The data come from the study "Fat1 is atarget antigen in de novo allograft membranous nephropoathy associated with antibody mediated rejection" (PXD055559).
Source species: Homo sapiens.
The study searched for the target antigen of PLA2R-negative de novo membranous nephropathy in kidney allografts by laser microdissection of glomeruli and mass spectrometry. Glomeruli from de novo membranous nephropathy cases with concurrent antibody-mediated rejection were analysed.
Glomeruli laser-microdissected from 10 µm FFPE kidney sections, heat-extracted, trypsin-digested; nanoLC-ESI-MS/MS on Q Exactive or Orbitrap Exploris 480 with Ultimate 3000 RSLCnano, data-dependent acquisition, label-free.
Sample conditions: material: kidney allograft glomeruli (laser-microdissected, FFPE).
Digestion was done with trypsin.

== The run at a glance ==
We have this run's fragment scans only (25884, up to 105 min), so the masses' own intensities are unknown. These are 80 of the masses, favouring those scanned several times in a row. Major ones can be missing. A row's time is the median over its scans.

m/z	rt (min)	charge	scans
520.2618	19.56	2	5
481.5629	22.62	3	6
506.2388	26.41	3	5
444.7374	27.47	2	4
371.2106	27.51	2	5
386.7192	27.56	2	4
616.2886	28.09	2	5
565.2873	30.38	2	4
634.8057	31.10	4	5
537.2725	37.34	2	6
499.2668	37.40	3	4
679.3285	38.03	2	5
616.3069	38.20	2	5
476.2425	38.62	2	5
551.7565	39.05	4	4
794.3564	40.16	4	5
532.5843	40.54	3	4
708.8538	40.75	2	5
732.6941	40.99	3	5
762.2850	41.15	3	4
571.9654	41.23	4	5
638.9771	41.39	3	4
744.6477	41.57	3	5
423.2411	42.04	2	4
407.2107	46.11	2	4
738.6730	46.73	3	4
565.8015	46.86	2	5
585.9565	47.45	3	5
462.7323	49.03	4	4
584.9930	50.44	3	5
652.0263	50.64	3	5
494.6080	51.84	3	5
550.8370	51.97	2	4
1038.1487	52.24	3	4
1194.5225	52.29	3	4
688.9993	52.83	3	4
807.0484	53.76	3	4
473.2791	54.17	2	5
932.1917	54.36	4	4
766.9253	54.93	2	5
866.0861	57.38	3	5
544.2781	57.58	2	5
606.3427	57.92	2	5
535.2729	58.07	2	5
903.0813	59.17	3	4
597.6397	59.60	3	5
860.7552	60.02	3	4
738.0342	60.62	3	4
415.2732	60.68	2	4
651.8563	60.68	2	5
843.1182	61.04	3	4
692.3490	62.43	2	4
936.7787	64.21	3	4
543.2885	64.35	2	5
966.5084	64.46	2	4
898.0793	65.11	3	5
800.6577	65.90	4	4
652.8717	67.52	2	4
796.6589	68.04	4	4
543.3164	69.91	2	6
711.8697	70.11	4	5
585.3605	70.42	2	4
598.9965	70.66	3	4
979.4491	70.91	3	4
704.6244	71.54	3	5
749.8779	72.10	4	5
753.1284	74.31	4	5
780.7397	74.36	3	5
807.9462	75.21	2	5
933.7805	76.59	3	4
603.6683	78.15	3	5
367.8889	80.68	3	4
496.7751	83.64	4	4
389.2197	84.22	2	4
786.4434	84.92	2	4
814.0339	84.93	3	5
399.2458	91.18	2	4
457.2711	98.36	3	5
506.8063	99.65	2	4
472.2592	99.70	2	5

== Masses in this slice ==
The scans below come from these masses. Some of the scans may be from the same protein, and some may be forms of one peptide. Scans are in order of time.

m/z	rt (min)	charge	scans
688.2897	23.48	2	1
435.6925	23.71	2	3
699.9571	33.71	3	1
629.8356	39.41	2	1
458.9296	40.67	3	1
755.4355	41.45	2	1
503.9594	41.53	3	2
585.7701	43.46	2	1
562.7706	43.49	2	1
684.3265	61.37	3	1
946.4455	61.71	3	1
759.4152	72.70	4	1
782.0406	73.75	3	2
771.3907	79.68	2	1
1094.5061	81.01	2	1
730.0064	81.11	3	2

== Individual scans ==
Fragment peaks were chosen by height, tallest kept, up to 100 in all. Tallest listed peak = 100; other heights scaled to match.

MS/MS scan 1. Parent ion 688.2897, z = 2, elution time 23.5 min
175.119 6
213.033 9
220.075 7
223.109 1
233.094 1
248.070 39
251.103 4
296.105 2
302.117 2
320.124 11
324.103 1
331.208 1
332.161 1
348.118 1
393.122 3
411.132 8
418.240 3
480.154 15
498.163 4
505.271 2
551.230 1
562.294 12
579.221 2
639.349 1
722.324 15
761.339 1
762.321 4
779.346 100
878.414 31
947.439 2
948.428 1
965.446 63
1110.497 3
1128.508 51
Peak annotations:
ion	m/z
y1	175.119
y3	331.208
y4	418.240
y5	505.271
y6	562.294
y7	722.324
y8	779.346
y9	878.414
y10	965.446
y11	1128.508
b2	248.070
b3	411.132
b4	498.163
y8-H2O	761.339
y8-NH3	762.321
y10-H2O	947.439
y11-H2O	1110.497
b3-H2O	393.122
b4-H2O	480.154
b5-H2O	579.221
a2	220.075
int. YS-CO	223.109
int. YS-H2O	233.094
int. YS	251.103
int. C[Carbamidomethyl]Y-CO	296.105
int. C[Carbamidomethyl]Y	324.103
Sequence: SC[Carbamidomethyl]YSVGC[Carbamidomethyl]GSSGVR
ID confidence: 0.99
Source protein: Keratin-associated protein 13-2 (KRTAP13-2, Q52LG2) (or a close relative), a common contaminant

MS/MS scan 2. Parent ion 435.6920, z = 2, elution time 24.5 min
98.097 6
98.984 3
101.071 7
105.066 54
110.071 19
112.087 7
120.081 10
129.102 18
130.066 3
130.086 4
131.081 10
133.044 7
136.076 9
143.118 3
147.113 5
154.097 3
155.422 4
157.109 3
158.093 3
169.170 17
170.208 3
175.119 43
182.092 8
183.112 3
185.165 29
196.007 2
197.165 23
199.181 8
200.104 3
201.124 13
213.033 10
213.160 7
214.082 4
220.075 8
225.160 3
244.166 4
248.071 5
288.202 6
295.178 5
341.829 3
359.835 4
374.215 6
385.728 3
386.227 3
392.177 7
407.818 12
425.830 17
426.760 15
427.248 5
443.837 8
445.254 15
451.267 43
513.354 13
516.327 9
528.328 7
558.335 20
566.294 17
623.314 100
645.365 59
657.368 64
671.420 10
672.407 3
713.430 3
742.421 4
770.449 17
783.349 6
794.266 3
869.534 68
Peak annotations:
ion	m/z
y1	175.119
y2	288.202
y3	451.267
y4	566.294
y5	623.314
y6	783.349
y6++	392.177
b2	248.071
y1-H2O	157.109
y1-NH3	158.093
a2	220.075
imm R-NH3	112.087
imm C(cam)	133.044
imm Y	136.076
Sequence: SC[Carbamidomethyl]GDYLR
ID confidence: 0.99
Source protein: Keratin-associated protein 13-2 (KRTAP13-2, Q52LG2) (or a close relative), a common contaminant

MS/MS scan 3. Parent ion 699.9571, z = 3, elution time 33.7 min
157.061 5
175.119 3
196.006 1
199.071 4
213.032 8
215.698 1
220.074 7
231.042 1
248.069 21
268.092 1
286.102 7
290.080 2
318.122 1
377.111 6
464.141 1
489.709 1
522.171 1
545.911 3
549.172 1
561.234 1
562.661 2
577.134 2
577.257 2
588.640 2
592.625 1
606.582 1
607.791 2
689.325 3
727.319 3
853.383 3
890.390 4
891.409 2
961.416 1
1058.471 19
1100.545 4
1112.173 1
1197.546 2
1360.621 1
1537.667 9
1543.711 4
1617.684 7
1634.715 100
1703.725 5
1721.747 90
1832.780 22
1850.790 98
Peak annotations:
ion	m/z
y1	175.119
y6	727.319
y7	890.390
y8	961.416
y9	1058.471
y10++	607.791
y11++	689.325
y12	1537.667
y13	1634.715
y14	1721.747
y15	1850.790
b2	248.069
b3	377.111
b4	464.141
y2-NH3	318.122
y10-NH3	1197.546
y11-NH3	1360.621
y13-NH3	1617.684
y14-H2O	1703.725
y15-H2O	1832.780
a2	220.074
int. C[Carbamidomethyl]Q[Deamidated]	290.080
int. PC[Carbamidomethyl]YR	577.257
Sequence: SC[Carbamidomethyl]Q[Deamidated]SPC[Carbamidomethyl]YRPAYGSTFC[Carbamidomethyl]R
ID confidence: 0.99
Source protein: Keratin-associated protein 13-2 (KRTAP13-2, Q52LG2) (or a close relative), a common contaminant

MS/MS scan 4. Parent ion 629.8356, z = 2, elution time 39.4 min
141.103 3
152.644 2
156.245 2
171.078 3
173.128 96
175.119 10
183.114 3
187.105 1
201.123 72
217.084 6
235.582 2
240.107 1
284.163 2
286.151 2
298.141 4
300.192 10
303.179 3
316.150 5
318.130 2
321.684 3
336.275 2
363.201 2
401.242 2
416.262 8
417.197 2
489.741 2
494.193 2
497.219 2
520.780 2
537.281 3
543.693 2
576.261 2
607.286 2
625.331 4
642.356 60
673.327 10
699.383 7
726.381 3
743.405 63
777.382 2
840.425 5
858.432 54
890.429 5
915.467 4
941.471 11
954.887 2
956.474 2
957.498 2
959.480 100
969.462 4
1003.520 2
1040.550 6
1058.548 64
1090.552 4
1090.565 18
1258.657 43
Peak annotations:
ion	m/z
y1	175.119
y2	303.179
y3	416.262
y5	642.356
y5++	321.684
y6	743.405
y7	858.432
y8	959.480
y9	1058.548
b2	201.123
b3	300.192
b4	401.242
y2-NH3	286.151
y5-NH3	625.331
y6-NH3	726.381
y6-H2O++	363.201
y7-H2O	840.425
y8-H2O	941.471
b2-H2O	183.114
a2	173.128
precursor	1258.657
int. TD	217.084
int. VTD-H2O	298.141
int. VTD	316.150
int. TDT	318.130
int. VTDT	417.197
Sequence: SIVTDTPELQR
ID confidence: 0.99
Source protein: Isoform 2 of Nebulette (NEBL, O76041-2)

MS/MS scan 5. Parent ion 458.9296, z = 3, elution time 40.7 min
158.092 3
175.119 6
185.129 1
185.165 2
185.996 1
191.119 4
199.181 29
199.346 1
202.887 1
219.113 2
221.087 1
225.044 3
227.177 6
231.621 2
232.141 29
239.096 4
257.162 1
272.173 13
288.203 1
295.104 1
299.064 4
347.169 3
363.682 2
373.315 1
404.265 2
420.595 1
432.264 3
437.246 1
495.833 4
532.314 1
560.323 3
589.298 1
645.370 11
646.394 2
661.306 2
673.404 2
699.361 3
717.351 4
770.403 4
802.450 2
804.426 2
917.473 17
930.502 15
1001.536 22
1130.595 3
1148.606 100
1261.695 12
Peak annotations:
ion	m/z
y1	175.119
y2	232.141
y3	347.169
y5	589.298
y6	717.351
y7++	437.246
y8	930.502
y9	1001.536
y10	1148.606
y11	1261.695
b2	227.177
y1-NH3	158.092
y10-H2O	1130.595
a2	199.181
int. FA-CO	191.119
int. FA	219.113
int. FAGK[Dimethyl]	432.264
Sequence: LIFAGK[Dimethyl]QLEDGR
ID confidence: 0.90
Source protein: Ubiquitin-ribosomal protein eL40 fusion protein (UBA52, P62987) (or a close relative)

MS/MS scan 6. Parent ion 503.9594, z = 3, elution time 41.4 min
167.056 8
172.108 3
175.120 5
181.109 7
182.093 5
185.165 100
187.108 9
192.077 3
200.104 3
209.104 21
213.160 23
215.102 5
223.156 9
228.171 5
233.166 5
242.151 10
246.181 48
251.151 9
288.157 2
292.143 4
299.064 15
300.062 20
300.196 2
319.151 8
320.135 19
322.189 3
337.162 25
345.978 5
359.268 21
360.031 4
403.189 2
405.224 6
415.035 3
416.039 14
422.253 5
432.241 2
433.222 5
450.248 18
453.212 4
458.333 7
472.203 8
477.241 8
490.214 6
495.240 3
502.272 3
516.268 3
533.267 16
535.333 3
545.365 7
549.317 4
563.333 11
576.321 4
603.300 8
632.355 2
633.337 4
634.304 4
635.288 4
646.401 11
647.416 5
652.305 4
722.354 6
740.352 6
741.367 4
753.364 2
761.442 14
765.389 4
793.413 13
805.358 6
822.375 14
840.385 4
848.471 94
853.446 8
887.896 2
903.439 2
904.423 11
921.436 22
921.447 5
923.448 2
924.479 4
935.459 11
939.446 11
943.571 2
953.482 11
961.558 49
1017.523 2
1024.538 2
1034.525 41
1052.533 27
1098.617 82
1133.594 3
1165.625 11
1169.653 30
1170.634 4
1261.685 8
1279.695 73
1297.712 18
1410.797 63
Peak annotations:
ion	m/z
y2	246.181
y3	359.268
y4	458.333
y5	545.365
y7	761.442
y8	848.471
y9	961.558
y10	1098.617
y11	1169.653
y12	1297.712
y13	1410.797
b2	213.160
b5	549.317
b10	1052.533
y2-H2O	228.171
y11-H2O++	576.321
y12-H2O	1279.695
b10-H2O	1034.525
b11-H2O	1133.594
a2	185.165
a10	1024.538
int. QA-CO	172.108
int. AH-CO	181.109
int. SV	187.108
int. QA	200.104
int. AH	209.104
int. HI-CO	223.156
int. LQ	242.151
int. HI	251.151
int. TSV	288.157
int. AHI	322.189
int. QAH	337.162
int. LQAH	450.248
int. HISD	453.212
Sequence: VLQAHISDTSVIVK
ID confidence: 0.99
Source protein: Keratin, type II cuticular Hb5 (KRT85, P78386) (or a close relative), a common contaminant

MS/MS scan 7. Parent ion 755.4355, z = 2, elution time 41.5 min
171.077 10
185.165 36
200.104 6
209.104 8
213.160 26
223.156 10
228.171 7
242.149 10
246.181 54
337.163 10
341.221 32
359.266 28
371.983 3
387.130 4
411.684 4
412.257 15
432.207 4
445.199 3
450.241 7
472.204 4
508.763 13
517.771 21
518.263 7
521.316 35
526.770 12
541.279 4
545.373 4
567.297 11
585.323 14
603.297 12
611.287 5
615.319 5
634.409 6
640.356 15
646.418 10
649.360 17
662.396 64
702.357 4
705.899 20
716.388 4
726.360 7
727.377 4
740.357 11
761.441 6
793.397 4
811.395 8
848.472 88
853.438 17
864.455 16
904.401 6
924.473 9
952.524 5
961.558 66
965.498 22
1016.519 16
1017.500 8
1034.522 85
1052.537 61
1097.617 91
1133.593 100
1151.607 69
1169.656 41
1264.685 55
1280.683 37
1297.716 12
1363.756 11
Same neutral mass as scan 6, at another charge and at about the same time. Shared peaks include scan 6's y2, y3, y5, y7, y8, y9, y11 and y12.
Peak annotations:
ion	m/z
y2	246.181
y3	359.266
y5	545.373
y6	646.418
y7	761.441
y8	848.472
y9	961.558
y11	1169.656
y11++	585.323
y12	1297.716
y12++	649.360
y13++	705.899
b2	213.160
b3	341.221
b4	412.257
b6	662.396
b8	864.455
b9	965.498
b10	1052.537
b10++	526.770
b11	1151.607
b12	1264.685
b13	1363.756
y2-H2O	228.171
y12-NH3	1280.683
y12-H2O++	640.356
b10-H2O	1034.522
b10-H2O++	517.771
b10-NH3++	518.263
b11-H2O	1133.593
b11-H2O++	567.297
a2	185.165
a6	634.409
int. QA	200.104
int. AH	209.104
int. LQ	242.149
int. QAH	337.163
Sequence: VLQAHISDTSVIVK
ID confidence: 0.99
Source protein: Keratin, type II cuticular Hb5 (KRT85, P78386) (or a close relative), a common contaminant

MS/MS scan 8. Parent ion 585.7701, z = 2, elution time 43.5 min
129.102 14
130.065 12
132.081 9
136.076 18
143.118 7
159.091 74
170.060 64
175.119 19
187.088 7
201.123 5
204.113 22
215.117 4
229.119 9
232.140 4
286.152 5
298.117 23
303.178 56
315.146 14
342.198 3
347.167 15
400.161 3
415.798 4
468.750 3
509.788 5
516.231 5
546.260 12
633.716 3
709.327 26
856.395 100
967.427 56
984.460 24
Peak annotations:
ion	m/z
y1	175.119
y2	303.178
y4	546.260
y5	709.327
y6	856.395
y7	984.460
b2	315.146
y2-NH3	286.152
y7-NH3	967.427
b2-NH3	298.117
imm Y	136.076
imm W	159.091
Sequence: WQFYQN[Deamidated]QR
ID confidence: 0.98
Source protein: Keratin, type II cuticular Hb5 (KRT85, P78386) (or a close relative), a common contaminant

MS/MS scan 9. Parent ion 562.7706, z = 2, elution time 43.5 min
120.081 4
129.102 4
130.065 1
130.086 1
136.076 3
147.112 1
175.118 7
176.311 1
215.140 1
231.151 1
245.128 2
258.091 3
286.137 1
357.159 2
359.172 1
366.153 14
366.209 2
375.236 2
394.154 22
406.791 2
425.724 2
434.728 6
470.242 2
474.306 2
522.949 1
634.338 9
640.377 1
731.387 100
Peak annotations: no ion series assigned
Sequence: unassigned

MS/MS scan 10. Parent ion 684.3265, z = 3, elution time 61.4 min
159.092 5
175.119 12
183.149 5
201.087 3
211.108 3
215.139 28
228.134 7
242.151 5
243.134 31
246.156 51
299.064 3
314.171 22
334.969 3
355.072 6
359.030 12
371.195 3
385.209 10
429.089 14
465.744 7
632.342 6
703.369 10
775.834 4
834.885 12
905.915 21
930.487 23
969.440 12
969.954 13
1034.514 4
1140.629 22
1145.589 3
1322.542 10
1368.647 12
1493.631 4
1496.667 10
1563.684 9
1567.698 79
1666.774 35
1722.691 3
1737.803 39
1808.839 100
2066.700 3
Peak annotations:
ion	m/z
y1	175.119
y2	246.156
y6	632.342
y7	703.369
y14	1496.667
y15	1567.698
y16	1666.774
y17	1737.803
y18	1808.839
y19++	969.440
b2	243.134
b3	314.171
b4	385.209
y15-NH3++	775.834
a2	215.139
int. EA	201.087
int. AAV	242.151
int. EAAV	371.195
Sequence: LEAAVAEAEQQGEAALSDAR and a sodium ion in place of a proton (+21.982 Da), position not fixed by the fragments
ID confidence: 0.90
Source protein: Keratin, type II cuticular Hb5 (KRT85, P78386) (or a close relative), a common contaminant

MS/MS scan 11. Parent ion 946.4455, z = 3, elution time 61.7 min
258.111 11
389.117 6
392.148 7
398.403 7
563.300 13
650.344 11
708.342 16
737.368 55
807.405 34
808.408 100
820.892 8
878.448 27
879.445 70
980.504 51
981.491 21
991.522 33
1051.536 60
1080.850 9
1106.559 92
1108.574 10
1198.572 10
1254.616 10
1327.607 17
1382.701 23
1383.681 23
Peak annotations:
ion	m/z
y5	563.300
y6	650.344
y7	737.368
y8	808.408
y9	879.445
y10	980.504
y11	1051.536
y12	1198.572
y13	1327.607
b5	708.342
b6	807.405
b7	878.448
b8	991.522
b9	1106.559
int. E[Methyl]N	258.111
Sequence: EK[Methyl]LC[Carbamidomethyl]YVALDFE[Methyl]NEM[Oxidation]ATAASSSSLEK
ID confidence: 0.50
Alternatives: EK[Methyl]LC[Carbamidomethyl]YVALDFENE[Methyl]M[Oxidation]ATAASSSSLEK [0.20]; E[Methyl]KLC[Carbamidomethyl]YVALDFE[Methyl]NEM[Oxidation]ATAASSSSLEK [0.10]
These differ only in where the modification sits.
Source protein: Actin, alpha cardiac muscle 1 (ACTC1, P68032) (or a close relative)

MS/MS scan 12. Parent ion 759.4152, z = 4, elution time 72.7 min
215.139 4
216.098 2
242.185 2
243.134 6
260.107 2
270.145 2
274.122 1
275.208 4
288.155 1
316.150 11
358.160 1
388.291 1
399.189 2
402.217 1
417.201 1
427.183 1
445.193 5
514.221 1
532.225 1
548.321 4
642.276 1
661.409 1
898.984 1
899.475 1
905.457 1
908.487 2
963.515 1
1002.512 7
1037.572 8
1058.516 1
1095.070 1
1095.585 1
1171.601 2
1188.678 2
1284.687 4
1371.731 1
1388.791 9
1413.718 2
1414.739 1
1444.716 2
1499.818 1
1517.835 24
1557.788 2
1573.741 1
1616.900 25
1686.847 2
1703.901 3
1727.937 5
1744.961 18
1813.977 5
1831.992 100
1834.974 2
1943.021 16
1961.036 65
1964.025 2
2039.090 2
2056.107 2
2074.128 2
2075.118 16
Peak annotations:
ion	m/z
y8	905.457
y9	1002.512
b2	260.107
b26+++	963.515
Sequence: MQIFVKTLTGKTITLEVEPSDTIENVK
ID confidence: 0.60
Source protein: Ubiquitin-ribosomal protein eL40 fusion protein (UBA52, P62987) (or a close relative), if the peptide is right
Probably co-isolated: SDLESQVESLREELIC[Carbamidomethyl]LKK (3+), giving y2 275.208, b3 316.150, y3 388.291, b4 445.193, b5 532.225, y4 548.321, y5 661.409, y9 1188.678, y11 1388.791, y12 1517.835, y13 1616.900, y14 1744.961, y15 1831.992, y16 1961.036, y17 2074.128

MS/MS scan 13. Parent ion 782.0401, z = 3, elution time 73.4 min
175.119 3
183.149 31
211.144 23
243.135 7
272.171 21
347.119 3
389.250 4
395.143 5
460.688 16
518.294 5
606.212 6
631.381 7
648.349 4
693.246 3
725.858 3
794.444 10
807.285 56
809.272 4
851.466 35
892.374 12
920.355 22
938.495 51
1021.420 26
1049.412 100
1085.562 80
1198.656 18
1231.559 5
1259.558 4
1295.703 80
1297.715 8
Peak annotations:
ion	m/z
y1	175.119
y3	389.250
y4	518.294
y5	631.381
y6	794.444
y7	851.466
y8	938.495
y9	1085.562
y10	1198.656
y11	1295.703
y11++	648.349
b4	606.212
b5	693.246
b5++	347.119
b6	807.285
b7	920.355
b7++	460.688
b8	1049.412
b10	1259.558
b6-H2O++	395.143
a7	892.374
a8	1021.420
a10	1231.559
int. PL-CO	183.149
int. PL	211.144
int. LE	243.135
Sequence: RC[Carbamidomethyl]C[Carbamidomethyl]ESNLEPLFSGYIETLR
ID confidence: 0.99
Source protein: Keratin, type II cuticular Hb5 (KRT85, P78386) (or a close relative), a common contaminant

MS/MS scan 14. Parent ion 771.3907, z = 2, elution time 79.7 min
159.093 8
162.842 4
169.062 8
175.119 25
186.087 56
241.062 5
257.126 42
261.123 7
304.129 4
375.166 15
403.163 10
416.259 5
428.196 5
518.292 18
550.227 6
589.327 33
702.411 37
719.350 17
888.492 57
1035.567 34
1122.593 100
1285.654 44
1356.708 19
Peak annotations: no ion series assigned
Sequence: not identified

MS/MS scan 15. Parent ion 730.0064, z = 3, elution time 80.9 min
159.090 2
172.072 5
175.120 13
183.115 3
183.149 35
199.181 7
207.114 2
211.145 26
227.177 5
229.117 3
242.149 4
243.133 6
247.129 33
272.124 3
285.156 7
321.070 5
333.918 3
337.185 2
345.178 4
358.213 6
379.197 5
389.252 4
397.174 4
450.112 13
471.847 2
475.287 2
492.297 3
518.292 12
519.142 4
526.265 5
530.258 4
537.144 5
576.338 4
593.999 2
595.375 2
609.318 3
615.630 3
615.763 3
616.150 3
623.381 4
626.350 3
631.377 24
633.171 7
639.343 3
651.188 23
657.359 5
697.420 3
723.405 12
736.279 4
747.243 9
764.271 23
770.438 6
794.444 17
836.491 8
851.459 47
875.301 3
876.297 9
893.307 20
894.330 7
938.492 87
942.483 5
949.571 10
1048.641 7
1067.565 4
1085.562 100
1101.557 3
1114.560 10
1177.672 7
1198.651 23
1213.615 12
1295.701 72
Relative to scan 13, the neutral mass is about 156.10 Da lighter. The peaks in common include that scan's y4, y5, y6, y7, y8, y9, y10 and y11. Shifted by that mass: scan 13's b4 to 450.112 (b3 here), b5 to 537.144 (b4 here), b6 to 651.188 (b5 here), b7 to 764.271 (b6 here), b8 to 893.307 (b7 here).
Peak annotations:
ion	m/z
y1	175.120
y3	389.252
y4	518.292
y5	631.377
y6	794.444
y7	851.459
y8	938.492
y9	1085.562
y10	1198.651
y11	1295.701
b2	321.070
b3	450.112
b4	537.144
b5	651.188
b6	764.271
b7	893.307
y9-H2O	1067.565
y11-H2O++	639.343
b4-H2O	519.142
b5-H2O	633.171
b6-NH3	747.243
b7-H2O	875.301
b7-NH3	876.297
a6	736.279
int. PL-CO	183.149
int. PL	211.145
int. LE	243.133
int. PLF	358.213
Sequence: C[Carbamidomethyl]C[Carbamidomethyl]ESNLEPLFSGYIETLR
ID confidence: 0.99
Source protein: Keratin, type II cuticular Hb5 (KRT85, P78386) (or a close relative), a common contaminant

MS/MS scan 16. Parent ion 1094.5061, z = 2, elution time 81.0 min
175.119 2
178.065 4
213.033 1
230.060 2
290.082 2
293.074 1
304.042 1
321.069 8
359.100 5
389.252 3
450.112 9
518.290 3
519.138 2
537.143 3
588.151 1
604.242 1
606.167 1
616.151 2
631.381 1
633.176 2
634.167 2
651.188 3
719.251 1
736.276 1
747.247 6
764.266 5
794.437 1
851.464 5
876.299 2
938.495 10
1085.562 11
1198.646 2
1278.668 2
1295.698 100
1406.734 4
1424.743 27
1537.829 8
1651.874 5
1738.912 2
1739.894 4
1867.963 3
Same neutral mass as scan 15, in a different charge state and at about the same time. The peaks in common include scan 15's y4, y5, y6, y7, y8, y9, y10 and y11.
Peak annotations:
ion	m/z
y1	175.119
y3	389.252
y4	518.290
y5	631.381
y6	794.437
y7	851.464
y8	938.495
y9	1085.562
y10	1198.646
y11	1295.698
y12	1424.743
y13	1537.829
y14	1651.874
y15	1738.912
y16	1867.963
b2	321.069
b3	450.112
b4	537.143
b5	651.188
b6	764.266
y11-NH3	1278.668
y12-H2O	1406.734
b4-H2O	519.138
b5-H2O	633.176
b5-NH3	634.167
b6-NH3	747.247
b7-NH3	876.299
a2	293.074
a6	736.276
int. C[Carbamidomethyl]E	290.082
Sequence: C[Carbamidomethyl]C[Carbamidomethyl]ESNLEPLFSGYIETLR
ID confidence: 0.99
Source protein: Keratin, type II cuticular Hb5 (KRT85, P78386) (or a close relative), a common contaminant

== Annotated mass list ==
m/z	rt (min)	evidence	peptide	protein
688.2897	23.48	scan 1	SC[Carbamidomethyl]YSVGC[Carbamidomethyl]GSSGVR	KRTAP13-2 (or a close relative), a contaminant
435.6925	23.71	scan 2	SC[Carbamidomethyl]GDYLR	KRTAP13-2 (or a close relative), a contaminant
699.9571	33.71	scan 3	SC[Carbamidomethyl]Q[Deamidated]SPC[Carbamidomethyl]YRPAYGSTFC[Carbamidomethyl]R	KRTAP13-2 (or a close relative), a contaminant
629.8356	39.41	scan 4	SIVTDTPELQR	NEBL
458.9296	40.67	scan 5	LIFAGK[Dimethyl]QLEDGR	UBA52 (or a close relative)
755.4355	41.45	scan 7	VLQAHISDTSVIVK	KRT85 (or a close relative), a contaminant
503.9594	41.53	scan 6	VLQAHISDTSVIVK	KRT85 (or a close relative), a contaminant
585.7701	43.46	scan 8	WQFYQN[Deamidated]QR	KRT85 (or a close relative), a contaminant
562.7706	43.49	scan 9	unassigned	-
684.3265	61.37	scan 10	LEAAVAEAEQQGEAALSDAR, carrying a sodium ion in place of a proton (+21.982 Da) at an undetermined site	KRT85 (or a close relative), a contaminant
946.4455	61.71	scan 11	EK[Methyl]LC[Carbamidomethyl]YVALDFE[Methyl]NEM[Oxidation]ATAASSSSLEK (site uncertain)	ACTC1 (or a close relative)
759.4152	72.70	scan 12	MQIFVKTLTGKTITLEVEPSDTIENVK (uncertain)	UBA52 (or a close relative), if the peptide is right
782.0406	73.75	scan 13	RC[Carbamidomethyl]C[Carbamidomethyl]ESNLEPLFSGYIETLR	KRT85 (or a close relative), a contaminant
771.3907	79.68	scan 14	unassigned	-
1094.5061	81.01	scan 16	C[Carbamidomethyl]C[Carbamidomethyl]ESNLEPLFSGYIETLR	KRT85 (or a close relative), a contaminant
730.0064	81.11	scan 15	C[Carbamidomethyl]C[Carbamidomethyl]ESNLEPLFSGYIETLR	KRT85 (or a close relative), a contaminant

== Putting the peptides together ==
- Scans 1, 2 and 3: 3 peptides of Keratin-associated protein 13-2 (KRTAP13-2, Q52LG2), a common contaminant. These scans cover residues 14-20, 116-128 and 156-172 of its 175 residues.
- Scans 6, 7, 8, 10, 13, 15 and 16: 5 peptides of Keratin, type II cuticular Hb5 (KRT85, P78386), a common contaminant. These scans cover residues 155-180, 266-279 and 363-382 of its 507 residues.